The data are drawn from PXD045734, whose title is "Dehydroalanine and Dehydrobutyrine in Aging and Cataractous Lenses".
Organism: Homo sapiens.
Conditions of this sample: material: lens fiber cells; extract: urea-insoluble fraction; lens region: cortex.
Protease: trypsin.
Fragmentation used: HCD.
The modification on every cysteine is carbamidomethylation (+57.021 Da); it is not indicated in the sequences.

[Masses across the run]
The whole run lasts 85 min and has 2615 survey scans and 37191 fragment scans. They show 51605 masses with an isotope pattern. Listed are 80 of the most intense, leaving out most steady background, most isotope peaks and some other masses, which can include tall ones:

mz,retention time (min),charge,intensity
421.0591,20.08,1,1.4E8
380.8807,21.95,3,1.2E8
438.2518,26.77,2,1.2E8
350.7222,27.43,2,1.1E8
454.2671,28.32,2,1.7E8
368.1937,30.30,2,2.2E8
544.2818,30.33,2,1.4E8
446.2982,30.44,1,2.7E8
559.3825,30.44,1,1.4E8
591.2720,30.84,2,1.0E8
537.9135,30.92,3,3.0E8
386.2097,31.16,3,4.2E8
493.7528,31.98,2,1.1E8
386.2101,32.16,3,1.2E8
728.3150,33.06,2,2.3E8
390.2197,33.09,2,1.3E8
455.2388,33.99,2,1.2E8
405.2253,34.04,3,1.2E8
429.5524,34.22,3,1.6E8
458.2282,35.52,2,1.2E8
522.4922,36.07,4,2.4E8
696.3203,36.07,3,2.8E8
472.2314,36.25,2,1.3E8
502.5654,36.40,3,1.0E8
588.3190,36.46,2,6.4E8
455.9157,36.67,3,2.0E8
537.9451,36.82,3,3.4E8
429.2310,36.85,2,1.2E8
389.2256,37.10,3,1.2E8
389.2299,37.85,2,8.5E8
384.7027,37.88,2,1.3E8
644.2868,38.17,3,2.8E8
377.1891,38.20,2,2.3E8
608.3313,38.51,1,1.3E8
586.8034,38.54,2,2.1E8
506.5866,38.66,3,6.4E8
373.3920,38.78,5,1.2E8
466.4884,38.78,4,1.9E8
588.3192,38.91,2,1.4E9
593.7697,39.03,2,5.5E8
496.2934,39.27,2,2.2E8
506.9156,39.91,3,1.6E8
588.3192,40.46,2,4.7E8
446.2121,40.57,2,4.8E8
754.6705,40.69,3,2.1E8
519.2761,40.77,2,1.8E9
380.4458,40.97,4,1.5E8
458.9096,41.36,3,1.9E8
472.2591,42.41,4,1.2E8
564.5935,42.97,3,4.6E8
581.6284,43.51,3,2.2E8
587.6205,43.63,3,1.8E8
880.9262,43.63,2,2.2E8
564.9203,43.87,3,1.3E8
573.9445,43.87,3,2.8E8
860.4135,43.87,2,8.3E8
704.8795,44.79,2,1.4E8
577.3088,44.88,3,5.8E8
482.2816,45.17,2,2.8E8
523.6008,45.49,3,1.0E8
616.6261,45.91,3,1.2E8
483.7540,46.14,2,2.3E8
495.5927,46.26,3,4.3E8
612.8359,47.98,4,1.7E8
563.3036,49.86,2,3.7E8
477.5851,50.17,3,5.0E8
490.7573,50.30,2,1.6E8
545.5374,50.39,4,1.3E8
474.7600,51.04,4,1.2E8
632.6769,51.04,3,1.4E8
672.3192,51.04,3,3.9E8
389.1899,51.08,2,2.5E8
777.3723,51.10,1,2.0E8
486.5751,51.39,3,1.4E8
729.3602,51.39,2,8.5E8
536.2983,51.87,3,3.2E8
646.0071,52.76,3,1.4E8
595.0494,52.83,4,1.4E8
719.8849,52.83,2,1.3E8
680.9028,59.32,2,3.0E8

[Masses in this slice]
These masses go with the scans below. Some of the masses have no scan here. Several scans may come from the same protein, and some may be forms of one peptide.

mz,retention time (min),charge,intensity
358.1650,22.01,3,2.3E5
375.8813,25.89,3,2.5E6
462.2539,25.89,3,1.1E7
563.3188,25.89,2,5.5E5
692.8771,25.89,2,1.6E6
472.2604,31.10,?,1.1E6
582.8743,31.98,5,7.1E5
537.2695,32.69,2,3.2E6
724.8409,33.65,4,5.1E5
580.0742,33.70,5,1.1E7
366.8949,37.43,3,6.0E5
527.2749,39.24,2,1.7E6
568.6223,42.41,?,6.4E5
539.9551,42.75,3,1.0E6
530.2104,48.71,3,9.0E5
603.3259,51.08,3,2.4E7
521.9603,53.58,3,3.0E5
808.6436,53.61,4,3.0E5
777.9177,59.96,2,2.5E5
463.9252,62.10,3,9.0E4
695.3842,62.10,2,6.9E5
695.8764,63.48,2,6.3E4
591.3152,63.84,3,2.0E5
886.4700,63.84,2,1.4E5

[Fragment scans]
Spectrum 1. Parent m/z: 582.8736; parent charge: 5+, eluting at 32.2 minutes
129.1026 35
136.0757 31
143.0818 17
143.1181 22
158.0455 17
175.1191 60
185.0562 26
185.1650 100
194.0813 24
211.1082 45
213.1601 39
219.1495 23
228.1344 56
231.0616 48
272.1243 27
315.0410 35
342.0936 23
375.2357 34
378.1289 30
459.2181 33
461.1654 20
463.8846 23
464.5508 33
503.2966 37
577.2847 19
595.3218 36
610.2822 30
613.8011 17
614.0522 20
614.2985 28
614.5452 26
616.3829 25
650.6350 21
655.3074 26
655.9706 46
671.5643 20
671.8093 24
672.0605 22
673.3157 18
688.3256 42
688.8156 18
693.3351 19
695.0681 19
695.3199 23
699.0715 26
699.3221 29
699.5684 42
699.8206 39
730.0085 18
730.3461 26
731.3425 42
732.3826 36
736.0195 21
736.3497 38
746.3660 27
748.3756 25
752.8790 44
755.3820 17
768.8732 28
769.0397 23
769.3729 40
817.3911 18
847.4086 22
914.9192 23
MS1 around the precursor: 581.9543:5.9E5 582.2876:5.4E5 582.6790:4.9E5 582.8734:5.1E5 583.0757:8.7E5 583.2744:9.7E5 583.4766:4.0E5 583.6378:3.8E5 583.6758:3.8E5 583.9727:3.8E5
Peptide call: VQDDFVEIHGKH[Oxidation]NERQDDHGYISR, probability 20%; alternatively VQDDFVEIH[Oxidation]GKHNERQDDHGYISR, probability 15%; alternatively something unlisted, probability 65%
The doubt is over which residue is modified.
From: Alpha-crystallin A chain (CRYAA, P02489), if the peptide is right
Fragment assignments, taking the likeliest candidate: y1 (175.1191), y3 (375.2357), y5 (595.3218), y6 (732.3826), y7 (847.4086), y11++ (688.3256), y11+++ (459.2181), y17+++ (693.3351), y18+++ (736.3497), y19+++ (769.3729), b2 (228.1344), b2-NH3 (211.1082), internal-DDF (378.1289), immonium Y (136.0757)

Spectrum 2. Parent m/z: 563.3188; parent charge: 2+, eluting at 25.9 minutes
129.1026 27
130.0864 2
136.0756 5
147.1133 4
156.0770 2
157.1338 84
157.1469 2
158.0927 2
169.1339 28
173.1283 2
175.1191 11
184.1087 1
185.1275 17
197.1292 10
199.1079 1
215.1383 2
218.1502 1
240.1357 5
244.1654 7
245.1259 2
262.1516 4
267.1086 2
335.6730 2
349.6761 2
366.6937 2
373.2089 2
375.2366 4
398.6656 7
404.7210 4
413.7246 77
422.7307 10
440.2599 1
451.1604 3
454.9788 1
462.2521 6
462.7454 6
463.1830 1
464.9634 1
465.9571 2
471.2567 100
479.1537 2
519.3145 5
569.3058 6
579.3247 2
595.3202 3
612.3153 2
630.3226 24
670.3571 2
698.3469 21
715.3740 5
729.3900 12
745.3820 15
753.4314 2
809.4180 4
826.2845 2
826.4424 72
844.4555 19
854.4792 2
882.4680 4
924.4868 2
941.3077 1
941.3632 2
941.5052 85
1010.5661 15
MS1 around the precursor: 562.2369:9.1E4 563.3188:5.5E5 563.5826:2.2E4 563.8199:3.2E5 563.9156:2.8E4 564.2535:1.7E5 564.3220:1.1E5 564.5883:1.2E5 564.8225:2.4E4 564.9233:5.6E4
Peptide call: AIPVSREEKP, probability 99%
From: Alpha-crystallin A chain (CRYAA, P02489)
Fragment assignments: y2 (244.1654), y3 (373.2089), y6 (745.3820), y7 (844.4555), y7++ (422.7307), y8 (941.5052), y8++ (471.2567), b2 (185.1275), b7 (753.4314), b8 (882.4680), b9 (1010.5661), y7-H2O (826.4424), y7-H2O++ (413.7246), y8-NH3 (924.4868), y8-H2O++ (462.2521), y8-NH3++ (462.7454), a2 (157.1338), a8 (854.4792), internal-PV-CO (169.1339), internal-PV (197.1292), internal-PVSR (440.2599), internal-PVSRE (569.3058), internal-PVSREE (698.3469)

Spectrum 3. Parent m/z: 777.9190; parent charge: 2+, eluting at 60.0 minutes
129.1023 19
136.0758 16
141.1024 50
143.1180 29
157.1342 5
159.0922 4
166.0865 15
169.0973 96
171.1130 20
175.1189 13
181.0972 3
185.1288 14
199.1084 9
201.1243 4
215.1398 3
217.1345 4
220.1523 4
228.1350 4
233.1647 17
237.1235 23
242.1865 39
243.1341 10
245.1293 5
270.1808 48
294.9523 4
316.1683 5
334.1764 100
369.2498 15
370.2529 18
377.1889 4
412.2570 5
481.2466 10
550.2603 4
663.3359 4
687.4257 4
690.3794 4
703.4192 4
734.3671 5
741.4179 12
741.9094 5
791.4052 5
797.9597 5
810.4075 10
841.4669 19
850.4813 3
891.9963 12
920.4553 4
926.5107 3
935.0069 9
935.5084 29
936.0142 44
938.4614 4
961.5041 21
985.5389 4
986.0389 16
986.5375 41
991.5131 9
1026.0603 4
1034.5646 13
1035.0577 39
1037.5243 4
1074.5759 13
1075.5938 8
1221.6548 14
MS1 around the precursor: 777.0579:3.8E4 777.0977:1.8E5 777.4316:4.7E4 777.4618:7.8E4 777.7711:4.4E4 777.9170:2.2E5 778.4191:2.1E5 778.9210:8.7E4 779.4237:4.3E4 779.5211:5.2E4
Peptide call: LAVQKYEELFPAF, probability 99%
From: Alpha-soluble NSF attachment protein (NAPA, P54920)
Fragment assignments: y1 (166.0865), y2 (237.1235), y3 (334.1764), y4 (481.2466), b2 (185.1288), b4 (412.2570), b6 (703.4192), b8 (961.5041), b9 (1074.5759), b10 (1221.6548), y3-H2O (316.1683), a2 (157.1342), immonium Y (136.0758)

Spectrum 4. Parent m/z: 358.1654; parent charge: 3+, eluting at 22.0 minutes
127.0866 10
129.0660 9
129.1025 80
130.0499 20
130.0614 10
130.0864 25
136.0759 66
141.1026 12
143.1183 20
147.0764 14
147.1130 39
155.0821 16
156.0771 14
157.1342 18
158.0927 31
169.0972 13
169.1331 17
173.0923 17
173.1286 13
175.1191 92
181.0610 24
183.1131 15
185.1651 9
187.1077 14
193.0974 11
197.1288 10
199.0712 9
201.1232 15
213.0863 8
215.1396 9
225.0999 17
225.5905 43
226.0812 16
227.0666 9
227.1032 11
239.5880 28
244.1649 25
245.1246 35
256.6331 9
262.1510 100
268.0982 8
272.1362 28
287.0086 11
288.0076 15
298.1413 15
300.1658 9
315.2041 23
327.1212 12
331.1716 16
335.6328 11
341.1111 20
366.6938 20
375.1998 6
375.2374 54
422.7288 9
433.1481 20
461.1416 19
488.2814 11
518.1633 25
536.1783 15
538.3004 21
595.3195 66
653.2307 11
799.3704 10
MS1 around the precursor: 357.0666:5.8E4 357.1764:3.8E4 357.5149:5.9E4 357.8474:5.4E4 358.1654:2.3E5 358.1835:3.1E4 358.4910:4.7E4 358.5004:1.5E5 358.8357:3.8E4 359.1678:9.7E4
Peptide call: QDD[Dehydrated]HGYISR, probability 80%; alternatively QD[Dehydrated]DHGYISR, probability 10%
The doubt is over which residue is modified.
From: Alpha-crystallin A chain (CRYAA, P02489)
Fragment assignments, taking the likeliest candidate: y1 (175.1191), y2 (262.1510), y3 (375.2374), y4 (538.3004), y5 (595.3195), y6++ (366.6938), b3 (341.1111), b4++ (239.5880), b5++ (268.0982), y1-NH3 (158.0927), y2-NH3 (245.1246), b2-H2O (226.0812), b2-NH3 (227.0666), b4-NH3 (461.1416), b5-NH3 (518.1633), internal-IS-CO (173.1286), internal-IS-H2O (183.1131), internal-IS (201.1232), immonium Y (136.0759)

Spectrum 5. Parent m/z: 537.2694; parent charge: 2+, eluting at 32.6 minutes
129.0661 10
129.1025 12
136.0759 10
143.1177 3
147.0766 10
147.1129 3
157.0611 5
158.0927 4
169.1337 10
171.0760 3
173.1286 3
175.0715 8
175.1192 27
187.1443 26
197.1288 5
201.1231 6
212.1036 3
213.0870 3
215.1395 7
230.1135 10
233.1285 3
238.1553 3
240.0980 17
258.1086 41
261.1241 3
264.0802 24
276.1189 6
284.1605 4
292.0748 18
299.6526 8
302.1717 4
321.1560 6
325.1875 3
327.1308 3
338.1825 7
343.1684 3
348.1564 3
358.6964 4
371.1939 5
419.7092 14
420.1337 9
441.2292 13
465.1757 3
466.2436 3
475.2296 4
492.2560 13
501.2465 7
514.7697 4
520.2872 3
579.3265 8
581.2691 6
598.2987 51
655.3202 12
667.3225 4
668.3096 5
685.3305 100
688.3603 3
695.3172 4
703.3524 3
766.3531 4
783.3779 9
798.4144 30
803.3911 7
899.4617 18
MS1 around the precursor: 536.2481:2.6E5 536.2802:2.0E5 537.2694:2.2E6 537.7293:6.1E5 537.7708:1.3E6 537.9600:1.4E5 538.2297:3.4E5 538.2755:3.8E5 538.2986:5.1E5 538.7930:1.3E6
Peptide call: SSTISPYYR, probability 99%
From: Alpha-crystallin A chain (CRYAA, P02489)
Fragment assignments: y1 (175.1192), y2 (338.1825), y3 (501.2465), y4 (598.2987), y4++ (299.6526), y5 (685.3305), y5++ (343.1684), y6 (798.4144), y7 (899.4617), b2 (175.0715), b3 (276.1189), y1-NH3 (158.0927), y2-NH3 (321.1560), y4-NH3 (581.2691), y5-H2O (667.3225), y5-NH3 (668.3096), y7-H2O++ (441.2292), b2-H2O (157.0611), b3-H2O (258.1086), b4-H2O (371.1939), a2 (147.0766), internal-IS-CO (173.1286), internal-TI-CO (187.1443), internal-TI-H2O (197.1288), internal-IS (201.1231), internal-TI (215.1395), internal-PY-CO (233.1285), internal-PY (261.1241), internal-STI-H2O (284.1605), internal-STI (302.1717), internal-SPY (348.1564), immonium Y (136.0759)

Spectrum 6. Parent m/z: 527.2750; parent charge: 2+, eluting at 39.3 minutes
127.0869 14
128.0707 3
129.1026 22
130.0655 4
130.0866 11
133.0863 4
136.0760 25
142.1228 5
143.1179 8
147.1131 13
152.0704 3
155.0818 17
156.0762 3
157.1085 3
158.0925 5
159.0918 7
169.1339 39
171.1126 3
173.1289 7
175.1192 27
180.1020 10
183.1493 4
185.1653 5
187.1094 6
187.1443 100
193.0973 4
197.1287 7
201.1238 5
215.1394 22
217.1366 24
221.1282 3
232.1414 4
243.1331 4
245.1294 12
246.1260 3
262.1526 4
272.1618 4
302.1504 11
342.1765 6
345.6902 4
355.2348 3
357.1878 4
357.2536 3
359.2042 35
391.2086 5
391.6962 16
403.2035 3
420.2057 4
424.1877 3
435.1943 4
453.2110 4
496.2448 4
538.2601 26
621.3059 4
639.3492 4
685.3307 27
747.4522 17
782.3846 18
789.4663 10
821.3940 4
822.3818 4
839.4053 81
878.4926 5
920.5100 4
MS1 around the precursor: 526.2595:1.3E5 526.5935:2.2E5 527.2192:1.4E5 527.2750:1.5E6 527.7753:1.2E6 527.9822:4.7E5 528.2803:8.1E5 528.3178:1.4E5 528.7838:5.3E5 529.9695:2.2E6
Peptide call: no confident match

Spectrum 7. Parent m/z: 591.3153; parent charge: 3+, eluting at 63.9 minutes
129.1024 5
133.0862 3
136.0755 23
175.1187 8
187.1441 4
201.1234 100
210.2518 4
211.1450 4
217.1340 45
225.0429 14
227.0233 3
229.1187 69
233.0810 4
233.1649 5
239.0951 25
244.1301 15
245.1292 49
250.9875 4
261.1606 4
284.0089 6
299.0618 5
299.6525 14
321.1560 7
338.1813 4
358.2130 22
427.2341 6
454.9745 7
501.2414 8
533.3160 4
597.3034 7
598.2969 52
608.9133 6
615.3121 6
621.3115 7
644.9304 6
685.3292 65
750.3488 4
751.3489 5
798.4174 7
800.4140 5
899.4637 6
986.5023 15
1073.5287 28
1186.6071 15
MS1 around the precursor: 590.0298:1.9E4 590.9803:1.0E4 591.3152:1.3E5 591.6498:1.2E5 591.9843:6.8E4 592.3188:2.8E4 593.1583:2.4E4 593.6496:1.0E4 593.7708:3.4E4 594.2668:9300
Relative to scan 5, this peptide measures about 698.40 Da heavier. Recurring here: scan 5's y1, y2, y3, y4, y4++, y5, y6 and y7.
Peptide call: DLLPFLSSTISPYYR, probability 99%
From: Alpha-crystallin A chain (CRYAA, P02489)
Fragment assignments: y1 (175.1187), y2 (338.1813), y3 (501.2414), y4 (598.2969), y4++ (299.6525), y5 (685.3292), y6 (798.4174), y7 (899.4637), y8 (986.5023), y9 (1073.5287), y10 (1186.6071), b2 (229.1187), y2-NH3 (321.1560), a2 (201.1234), internal-LP (211.1450), internal-PF-CO (217.1340), internal-FL-CO (233.1649), internal-PF (245.1292), internal-FL (261.1606), internal-LPF (358.2130), immonium Y (136.0755)

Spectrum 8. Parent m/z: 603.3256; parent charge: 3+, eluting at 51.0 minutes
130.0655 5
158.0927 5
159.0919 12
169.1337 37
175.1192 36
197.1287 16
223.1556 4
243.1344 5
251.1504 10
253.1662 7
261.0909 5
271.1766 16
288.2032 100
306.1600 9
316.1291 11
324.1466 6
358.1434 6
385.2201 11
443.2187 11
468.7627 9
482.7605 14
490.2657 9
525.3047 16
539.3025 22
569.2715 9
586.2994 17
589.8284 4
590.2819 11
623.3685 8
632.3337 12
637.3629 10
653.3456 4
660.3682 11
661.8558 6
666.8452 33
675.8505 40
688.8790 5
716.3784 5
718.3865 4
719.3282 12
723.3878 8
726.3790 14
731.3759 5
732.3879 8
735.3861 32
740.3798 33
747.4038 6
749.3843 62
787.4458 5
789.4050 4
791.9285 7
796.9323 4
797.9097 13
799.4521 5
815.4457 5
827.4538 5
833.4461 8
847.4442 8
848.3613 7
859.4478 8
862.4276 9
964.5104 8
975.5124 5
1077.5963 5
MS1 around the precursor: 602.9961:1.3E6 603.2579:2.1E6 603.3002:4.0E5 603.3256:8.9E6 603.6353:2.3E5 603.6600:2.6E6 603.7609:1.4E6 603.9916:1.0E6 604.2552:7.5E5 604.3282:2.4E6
Peptide call: Q[Deamidated]SLFRTVLDSGISEVR, probability 85%; alternatively something unlisted, probability 15%
From: Alpha-crystallin A chain (CRYAA, P02489)
Fragment assignments: y1 (175.1192), y4 (490.2657), y6 (660.3682), y7 (747.4038), y8 (862.4276), y9 (975.5124), b7 (833.4461), y1-NH3 (158.0927), y3-H2O (385.2201), y14-H2O++ (787.4458), b6-H2O (716.3784), b7-H2O (815.4457)

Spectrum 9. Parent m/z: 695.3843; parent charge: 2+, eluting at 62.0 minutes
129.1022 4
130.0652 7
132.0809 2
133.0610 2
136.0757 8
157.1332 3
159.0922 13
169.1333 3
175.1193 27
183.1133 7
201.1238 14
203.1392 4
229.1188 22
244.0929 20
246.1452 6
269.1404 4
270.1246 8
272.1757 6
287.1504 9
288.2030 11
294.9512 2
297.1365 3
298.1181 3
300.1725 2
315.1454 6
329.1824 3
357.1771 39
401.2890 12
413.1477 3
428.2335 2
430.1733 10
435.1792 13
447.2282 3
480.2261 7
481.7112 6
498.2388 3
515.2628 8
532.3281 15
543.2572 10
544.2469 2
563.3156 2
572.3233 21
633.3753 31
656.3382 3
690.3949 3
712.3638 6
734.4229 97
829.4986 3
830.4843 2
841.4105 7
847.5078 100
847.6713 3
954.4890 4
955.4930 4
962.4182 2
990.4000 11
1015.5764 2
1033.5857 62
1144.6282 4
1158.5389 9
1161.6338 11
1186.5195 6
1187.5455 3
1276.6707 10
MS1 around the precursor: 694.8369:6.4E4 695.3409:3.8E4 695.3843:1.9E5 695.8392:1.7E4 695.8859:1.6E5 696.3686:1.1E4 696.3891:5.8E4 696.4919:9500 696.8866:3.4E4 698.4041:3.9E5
Peptide call: LDQWLTTMLLR, probability 99%
From: Alpha-soluble NSF attachment protein (NAPA, P54920) (or a close relative)
Fragment assignments: y1 (175.1193), y2 (288.2030), y3 (401.2890), y4 (532.3281), y5 (633.3753), y6 (734.4229), y7 (847.5078), y8 (1033.5857), y10 (1276.6707), b2 (229.1188), b3 (357.1771), b4 (543.2572), b5 (656.3382), y7-H2O (829.4986), y7-NH3 (830.4843), y8-H2O (1015.5764), y9-NH3 (1144.6282), y9-H2O++ (572.3233), b7-NH3 (841.4105), a2 (201.1238), a3 (329.1824), a4 (515.2628), internal-DQ (244.0929), internal-WL-CO (272.1757), internal-QW-CO (287.1504), internal-WL (300.1725), internal-QW (315.1454), internal-DQW (430.1733), internal-LTTM (447.2282), immonium W (159.0922)

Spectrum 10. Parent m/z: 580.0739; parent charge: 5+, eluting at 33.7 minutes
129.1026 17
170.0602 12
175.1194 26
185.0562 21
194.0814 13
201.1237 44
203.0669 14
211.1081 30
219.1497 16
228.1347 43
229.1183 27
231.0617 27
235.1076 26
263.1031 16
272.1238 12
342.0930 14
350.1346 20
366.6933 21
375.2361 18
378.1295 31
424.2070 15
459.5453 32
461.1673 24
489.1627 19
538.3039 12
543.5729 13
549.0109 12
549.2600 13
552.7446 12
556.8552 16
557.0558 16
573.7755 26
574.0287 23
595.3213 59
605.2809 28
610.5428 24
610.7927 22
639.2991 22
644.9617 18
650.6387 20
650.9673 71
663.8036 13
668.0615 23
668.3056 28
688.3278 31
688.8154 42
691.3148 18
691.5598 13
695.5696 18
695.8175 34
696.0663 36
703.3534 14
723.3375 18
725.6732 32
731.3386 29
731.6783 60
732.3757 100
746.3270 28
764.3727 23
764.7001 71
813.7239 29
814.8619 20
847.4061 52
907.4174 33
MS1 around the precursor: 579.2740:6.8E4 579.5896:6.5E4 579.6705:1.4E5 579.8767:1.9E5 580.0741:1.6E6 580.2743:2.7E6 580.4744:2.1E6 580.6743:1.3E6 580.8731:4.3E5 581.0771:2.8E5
Peptide call: VQDDFVEIHGKHN[Deamidated]ERQ[Deamidated]DDHGYISR, probability 98%
From: Alpha-crystallin A chain (CRYAA, P02489)
Fragment assignments: y1 (175.1194), y3 (375.2361), y4 (538.3039), y5 (595.3213), y6 (732.3757), y6++ (366.6933), y7 (847.4061), y7++ (424.2070), y11++ (688.8154), y11+++ (459.5453), y12++ (746.3270), y13++ (814.8619), y13+++ (543.5729), y15++ (907.4174), y15+++ (605.2809), y16+++ (650.9673), y18+++ (731.6783), y19+++ (764.7001), y20+++ (813.7239), b2 (228.1347), b12++ (703.3534), b2-NH3 (211.1081), internal-IS (201.1237), internal-DD-CO (203.0669), internal-VE (229.1183), internal-DD (231.0617), internal-DF-CO (235.1076), internal-DF (263.1031), internal-DDF (378.1295)

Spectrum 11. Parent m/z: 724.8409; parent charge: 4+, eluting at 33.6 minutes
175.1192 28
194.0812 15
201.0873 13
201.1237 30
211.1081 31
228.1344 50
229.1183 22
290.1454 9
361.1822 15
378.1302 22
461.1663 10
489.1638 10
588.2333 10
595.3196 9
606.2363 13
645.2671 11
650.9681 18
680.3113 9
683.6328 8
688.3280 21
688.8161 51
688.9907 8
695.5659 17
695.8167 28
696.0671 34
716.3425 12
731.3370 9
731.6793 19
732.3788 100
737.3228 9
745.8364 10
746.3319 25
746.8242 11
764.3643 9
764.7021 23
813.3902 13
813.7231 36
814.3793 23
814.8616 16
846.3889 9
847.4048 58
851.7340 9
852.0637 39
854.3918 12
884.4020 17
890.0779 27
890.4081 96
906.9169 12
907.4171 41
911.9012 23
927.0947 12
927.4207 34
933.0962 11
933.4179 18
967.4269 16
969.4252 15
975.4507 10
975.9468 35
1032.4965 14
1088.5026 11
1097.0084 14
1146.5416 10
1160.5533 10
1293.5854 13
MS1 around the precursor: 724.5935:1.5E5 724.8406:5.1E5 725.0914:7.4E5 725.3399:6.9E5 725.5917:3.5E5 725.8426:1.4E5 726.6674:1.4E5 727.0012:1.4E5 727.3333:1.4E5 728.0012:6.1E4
The same neutral mass as scan 10, in a different charge state and at about the same time. Recurring here: scan 10's y11++, y12++, y13++, y15++, y16+++, y18+++, y19+++ and y20+++.
Peptide call: VQDDFVEIHGKHN[Deamidated]ERQ[Deamidated]DDHGYISR, probability 98%
From: Alpha-crystallin A chain (CRYAA, P02489)
Fragment assignments: y1 (175.1192), y5 (595.3196), y6 (732.3788), y7 (847.4048), y11++ (688.8161), y12++ (746.3319), y13++ (814.8616), y15++ (907.4171), y16++ (975.9468), y16+++ (650.9681), y17++ (1032.4965), y18++ (1097.0084), y18+++ (731.6793), y19++ (1146.5416), y19+++ (764.7021), y20+++ (813.7231), y21+++ (852.0637), y22+++ (890.4081), y23+++ (933.0962), b2 (228.1344), y11-NH3++ (680.3113), y12-H2O++ (737.3228), y16-NH3++ (967.4269), y18-NH3++ (1088.5026), b2-NH3 (211.1081), b5-NH3 (588.2333), internal-IS (201.1237), internal-VE (229.1183), internal-DDF (378.1302)

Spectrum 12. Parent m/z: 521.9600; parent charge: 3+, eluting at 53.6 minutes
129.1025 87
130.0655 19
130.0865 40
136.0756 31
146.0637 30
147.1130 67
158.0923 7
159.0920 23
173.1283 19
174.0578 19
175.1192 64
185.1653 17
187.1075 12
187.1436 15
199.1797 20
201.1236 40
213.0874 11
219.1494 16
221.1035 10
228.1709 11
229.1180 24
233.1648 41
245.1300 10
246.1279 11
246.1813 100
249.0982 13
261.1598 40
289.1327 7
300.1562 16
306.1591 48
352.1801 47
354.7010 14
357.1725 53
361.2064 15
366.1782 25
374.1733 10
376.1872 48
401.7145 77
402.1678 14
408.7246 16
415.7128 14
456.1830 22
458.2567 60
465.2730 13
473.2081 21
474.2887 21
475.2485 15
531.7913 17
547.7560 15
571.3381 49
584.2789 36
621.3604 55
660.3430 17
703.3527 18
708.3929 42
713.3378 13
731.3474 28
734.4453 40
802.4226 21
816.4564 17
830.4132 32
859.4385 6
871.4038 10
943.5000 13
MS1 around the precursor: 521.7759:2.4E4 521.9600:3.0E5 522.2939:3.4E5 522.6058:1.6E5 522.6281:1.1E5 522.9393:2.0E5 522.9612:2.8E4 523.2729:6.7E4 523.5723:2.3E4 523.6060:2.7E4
Peptide call: SD[Dehydrated]RDKFVIFLDVK, probability 35%; alternatively SDRD[Dehydrated]KFVIFLDVK, probability 35%; alternatively S[Dehydrated]DRDKFVIFLDVK, probability 15%
The doubt is over which residue is modified.
From: Alpha-crystallin A chain (CRYAA, P02489)
Fragment assignments, taking the likeliest candidate: y1 (147.1130), y2 (246.1813), y3 (361.2064), y4 (474.2887), y5 (621.3604), y6 (734.4453), b4 (456.1830), b5 (584.2789), b6 (731.3474), b6++ (366.1782), b7 (830.4132), b7++ (415.7128), b8 (943.5000), y1-H2O (129.1025), y1-NH3 (130.0865), y2-H2O (228.1709), b6-H2O (713.3378), b6-H2O++ (357.1725), a6 (703.3527), a7 (802.4226), internal-FLD (376.1872)

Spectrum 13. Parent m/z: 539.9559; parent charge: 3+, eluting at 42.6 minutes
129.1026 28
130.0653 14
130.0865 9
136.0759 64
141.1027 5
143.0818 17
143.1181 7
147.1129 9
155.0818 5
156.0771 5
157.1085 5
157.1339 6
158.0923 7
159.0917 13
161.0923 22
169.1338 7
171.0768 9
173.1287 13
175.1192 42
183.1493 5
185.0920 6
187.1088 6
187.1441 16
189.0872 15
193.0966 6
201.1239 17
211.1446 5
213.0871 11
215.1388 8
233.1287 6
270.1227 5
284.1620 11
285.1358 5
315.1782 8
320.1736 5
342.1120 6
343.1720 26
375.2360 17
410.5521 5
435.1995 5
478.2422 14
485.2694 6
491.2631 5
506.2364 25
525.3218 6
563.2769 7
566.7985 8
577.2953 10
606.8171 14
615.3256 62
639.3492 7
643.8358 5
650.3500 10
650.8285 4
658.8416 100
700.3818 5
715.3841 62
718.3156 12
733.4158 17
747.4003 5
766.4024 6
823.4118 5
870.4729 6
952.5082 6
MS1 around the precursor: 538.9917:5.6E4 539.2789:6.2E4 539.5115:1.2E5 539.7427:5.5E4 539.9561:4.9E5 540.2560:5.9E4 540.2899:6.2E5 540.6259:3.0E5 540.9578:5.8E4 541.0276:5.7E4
Peptide call: STISPYYRQSLFR, probability 99%
From: Alpha-crystallin A chain (CRYAA, P02489)
Fragment assignments: y1 (175.1192), y7++ (485.2694), y8++ (566.7985), y9++ (615.3256), y10++ (658.8416), y11++ (715.3841), b2 (189.0872), y1-H2O (157.1085), y1-NH3 (158.0923), y7-NH3 (952.5082), y9-NH3++ (606.8171), b2-H2O (171.0768), b3-H2O (284.1620), a2 (161.0923), internal-IS-CO (173.1287), internal-SP (185.0920), internal-TI-CO (187.1441), internal-IS (201.1239), internal-TI (215.1388), internal-YR (320.1736), immonium Y (136.0759)

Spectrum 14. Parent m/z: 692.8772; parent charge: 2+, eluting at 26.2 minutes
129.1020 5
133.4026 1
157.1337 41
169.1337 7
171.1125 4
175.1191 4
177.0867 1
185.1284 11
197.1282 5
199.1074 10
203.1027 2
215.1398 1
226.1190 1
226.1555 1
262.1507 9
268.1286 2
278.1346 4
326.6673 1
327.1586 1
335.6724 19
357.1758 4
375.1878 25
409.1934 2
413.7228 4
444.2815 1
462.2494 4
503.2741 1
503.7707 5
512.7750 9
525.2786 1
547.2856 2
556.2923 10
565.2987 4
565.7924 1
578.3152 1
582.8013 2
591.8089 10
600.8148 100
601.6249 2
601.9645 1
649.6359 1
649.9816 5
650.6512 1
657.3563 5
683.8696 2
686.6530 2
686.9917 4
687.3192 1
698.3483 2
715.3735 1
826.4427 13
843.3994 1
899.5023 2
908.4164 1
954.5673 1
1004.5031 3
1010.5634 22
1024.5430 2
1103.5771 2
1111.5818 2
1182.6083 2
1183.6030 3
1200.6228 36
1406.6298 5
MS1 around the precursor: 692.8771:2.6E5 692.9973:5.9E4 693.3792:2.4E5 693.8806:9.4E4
Compared with scan 2, the neutral mass is about 259.12 Da heavier. The two peak together, so the shorter may have broken off the longer in the ion source. Shared peaks include that scan's b2 and b9. Shifted by that mass, divided by the ion's charge: that scan's y6 to 1004.5031 (y9 here), y7 to 1103.5771 (y10 here), y8 to 1200.6228 (y11 here), y8++ to 600.8148 (y11++ here).
Peptide call: AIPVSREEKPTSA, probability 99%
From: Alpha-crystallin A chain (CRYAA, P02489)
Fragment assignments: y2 (177.0867), y3 (278.1346), y4 (375.1878), y9 (1004.5031), y10 (1103.5771), y11 (1200.6228), y11++ (600.8148), y12++ (657.3563), b2 (185.1284), b9 (1010.5634), y4-H2O (357.1758), y11-H2O (1182.6083), y11-NH3 (1183.6030), y11-H2O++ (591.8089), a2 (157.1337), prec-H2O++ (683.8696), internal-PV-CO (169.1337), internal-PT-CO (171.1125), internal-PV (197.1282), internal-PT (199.1074), internal-KP (226.1555), internal-PVSREE (698.3483)

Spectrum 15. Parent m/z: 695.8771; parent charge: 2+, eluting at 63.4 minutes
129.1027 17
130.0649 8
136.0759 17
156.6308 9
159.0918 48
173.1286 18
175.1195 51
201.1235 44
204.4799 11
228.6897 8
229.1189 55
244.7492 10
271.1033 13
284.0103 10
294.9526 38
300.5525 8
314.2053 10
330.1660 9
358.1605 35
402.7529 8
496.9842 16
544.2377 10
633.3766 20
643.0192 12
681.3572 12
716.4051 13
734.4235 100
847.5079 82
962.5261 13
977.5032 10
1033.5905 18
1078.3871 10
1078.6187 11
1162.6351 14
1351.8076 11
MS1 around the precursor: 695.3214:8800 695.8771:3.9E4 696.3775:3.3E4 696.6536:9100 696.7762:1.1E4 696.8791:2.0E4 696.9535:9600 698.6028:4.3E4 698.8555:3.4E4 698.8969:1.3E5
Against scan 9, the neutral mass is about 0.99 Da heavier. Shared peaks include scan 9's b2, y1, y5, y6, y7 and y8. Moved by the same mass: scan 9's b3 to 358.1605, b4 to 544.2377.
Peptide call: LDQ[Deamidated]WLTTMLLR, probability 99%
From: Alpha-soluble NSF attachment protein (NAPA, P54920) (or a close relative)
Fragment assignments: y1 (175.1195), y5 (633.3766), y6 (734.4235), y7 (847.5079), y8 (1033.5905), y9 (1162.6351), b2 (229.1189), b3 (358.1605), b4 (544.2377), a2 (201.1235), a3 (330.1660), immonium W (159.0918)

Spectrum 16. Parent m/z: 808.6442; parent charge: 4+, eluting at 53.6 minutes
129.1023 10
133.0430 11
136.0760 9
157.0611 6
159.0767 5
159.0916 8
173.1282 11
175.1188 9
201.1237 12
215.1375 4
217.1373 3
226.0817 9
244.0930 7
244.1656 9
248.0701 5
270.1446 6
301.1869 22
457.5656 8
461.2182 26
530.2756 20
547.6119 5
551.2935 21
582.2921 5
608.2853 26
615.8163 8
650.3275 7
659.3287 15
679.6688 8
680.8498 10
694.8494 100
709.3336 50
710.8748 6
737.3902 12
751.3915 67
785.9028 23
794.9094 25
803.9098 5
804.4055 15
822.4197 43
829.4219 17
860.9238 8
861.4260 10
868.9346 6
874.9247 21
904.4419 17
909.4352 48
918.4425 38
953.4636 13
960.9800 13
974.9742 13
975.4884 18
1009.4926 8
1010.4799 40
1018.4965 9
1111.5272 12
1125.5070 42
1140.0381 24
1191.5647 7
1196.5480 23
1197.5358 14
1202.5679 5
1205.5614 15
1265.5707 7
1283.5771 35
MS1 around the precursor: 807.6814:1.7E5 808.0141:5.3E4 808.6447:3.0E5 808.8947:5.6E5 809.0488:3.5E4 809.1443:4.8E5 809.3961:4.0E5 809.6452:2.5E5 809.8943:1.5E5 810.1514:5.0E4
Peptide call: RYRLPSNVDQ[Deamidated]SALSCSLSADGMLTFCGPK, probability 90%; alternatively RYRLPSN[Deamidated]VDQSALSCSLSADGMLTFCGPK, probability 5%
The doubt is over which residue is modified.
From: Alpha-crystallin A chain (CRYAA, P02489)
Fragment assignments, taking the likeliest candidate: y2 (244.1656), y3 (301.1869), y4 (461.2182), y5 (608.2853), y6 (709.3336), y7 (822.4197), y8 (953.4636), y9 (1010.4799), y10 (1125.5070), y11 (1196.5480), y12 (1283.5771), b9++ (551.2935), b10++ (615.8163), b11++ (659.3287), b12++ (694.8494), b13++ (751.3915), b14++ (794.9094), b14+++ (530.2756), b15++ (874.9247), b16++ (918.4425), b17++ (974.9742), b17+++ (650.3275), b18++ (1018.4965), b20++ (1111.5272), b21++ (1140.0381), b22++ (1205.5614), y1-H2O (129.1023), y7-H2O (804.4055), y12-H2O (1265.5707), b14-H2O++ (785.9028), b16-H2O++ (909.4352), b18-H2O++ (1009.4926), internal-SA (159.0767), internal-LS-CO (173.1282), internal-LS (201.1237), internal-LT (215.1375), internal-ADG (244.0930), internal-SC (248.0701), immonium C(cam) (133.0430), immonium Y (136.0760)

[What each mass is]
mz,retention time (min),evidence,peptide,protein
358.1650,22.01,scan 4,QDD[Dehydrated]HGYISR (site uncertain),CRYAA
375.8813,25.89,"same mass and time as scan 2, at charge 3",AIPVSREEKP,CRYAA
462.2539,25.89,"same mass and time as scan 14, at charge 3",AIPVSREEKPTSA,CRYAA
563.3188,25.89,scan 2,AIPVSREEKP,CRYAA
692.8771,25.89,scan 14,AIPVSREEKPTSA,CRYAA
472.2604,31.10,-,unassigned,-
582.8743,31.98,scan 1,VQDDFVEIHGKH[Oxidation]NERQDDHGYISR (only a guess),"CRYAA, if the peptide is right"
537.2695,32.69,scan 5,SSTISPYYR,CRYAA
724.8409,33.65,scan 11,VQDDFVEIHGKHN[Deamidated]ERQ[Deamidated]DDHGYISR,CRYAA
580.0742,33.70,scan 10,VQDDFVEIHGKHN[Deamidated]ERQ[Deamidated]DDHGYISR,CRYAA
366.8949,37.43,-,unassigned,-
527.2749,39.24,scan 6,unassigned,-
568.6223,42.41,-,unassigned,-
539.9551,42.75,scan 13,STISPYYRQSLFR,CRYAA
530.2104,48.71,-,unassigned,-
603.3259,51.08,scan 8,Q[Deamidated]SLFRTVLDSGISEVR,CRYAA
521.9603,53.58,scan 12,SD[Dehydrated]RDKFVIFLDVK (site uncertain),CRYAA
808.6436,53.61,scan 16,RYRLPSNVDQ[Deamidated]SALSCSLSADGMLTFCGPK (site uncertain),CRYAA
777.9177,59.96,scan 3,LAVQKYEELFPAF,NAPA
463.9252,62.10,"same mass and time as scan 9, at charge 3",LDQWLTTMLLR,NAPA (or a close relative)
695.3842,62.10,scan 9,LDQWLTTMLLR,NAPA (or a close relative)
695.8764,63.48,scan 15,LDQ[Deamidated]WLTTMLLR,NAPA (or a close relative)
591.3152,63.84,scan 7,DLLPFLSSTISPYYR,CRYAA
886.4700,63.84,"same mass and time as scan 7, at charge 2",DLLPFLSSTISPYYR,CRYAA

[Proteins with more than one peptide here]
- Scans 2, 4, 5, 7, 8, 10, 11, 12, 13, 14 and 16: 10 peptides of Alpha-crystallin A chain (CRYAA, P02489). These scans cover residues 35-78, 89-112, 117-145 and 158-170 of its 173 residues. Scan 1 may belong here too.
- Scans 3, 9 and 15: 2 peptides of Alpha-soluble NSF attachment protein (NAPA, P54920). These scans cover residues 223-235 and 272-282 of its 295 residues. 1 of the peptides could also come from a close relative.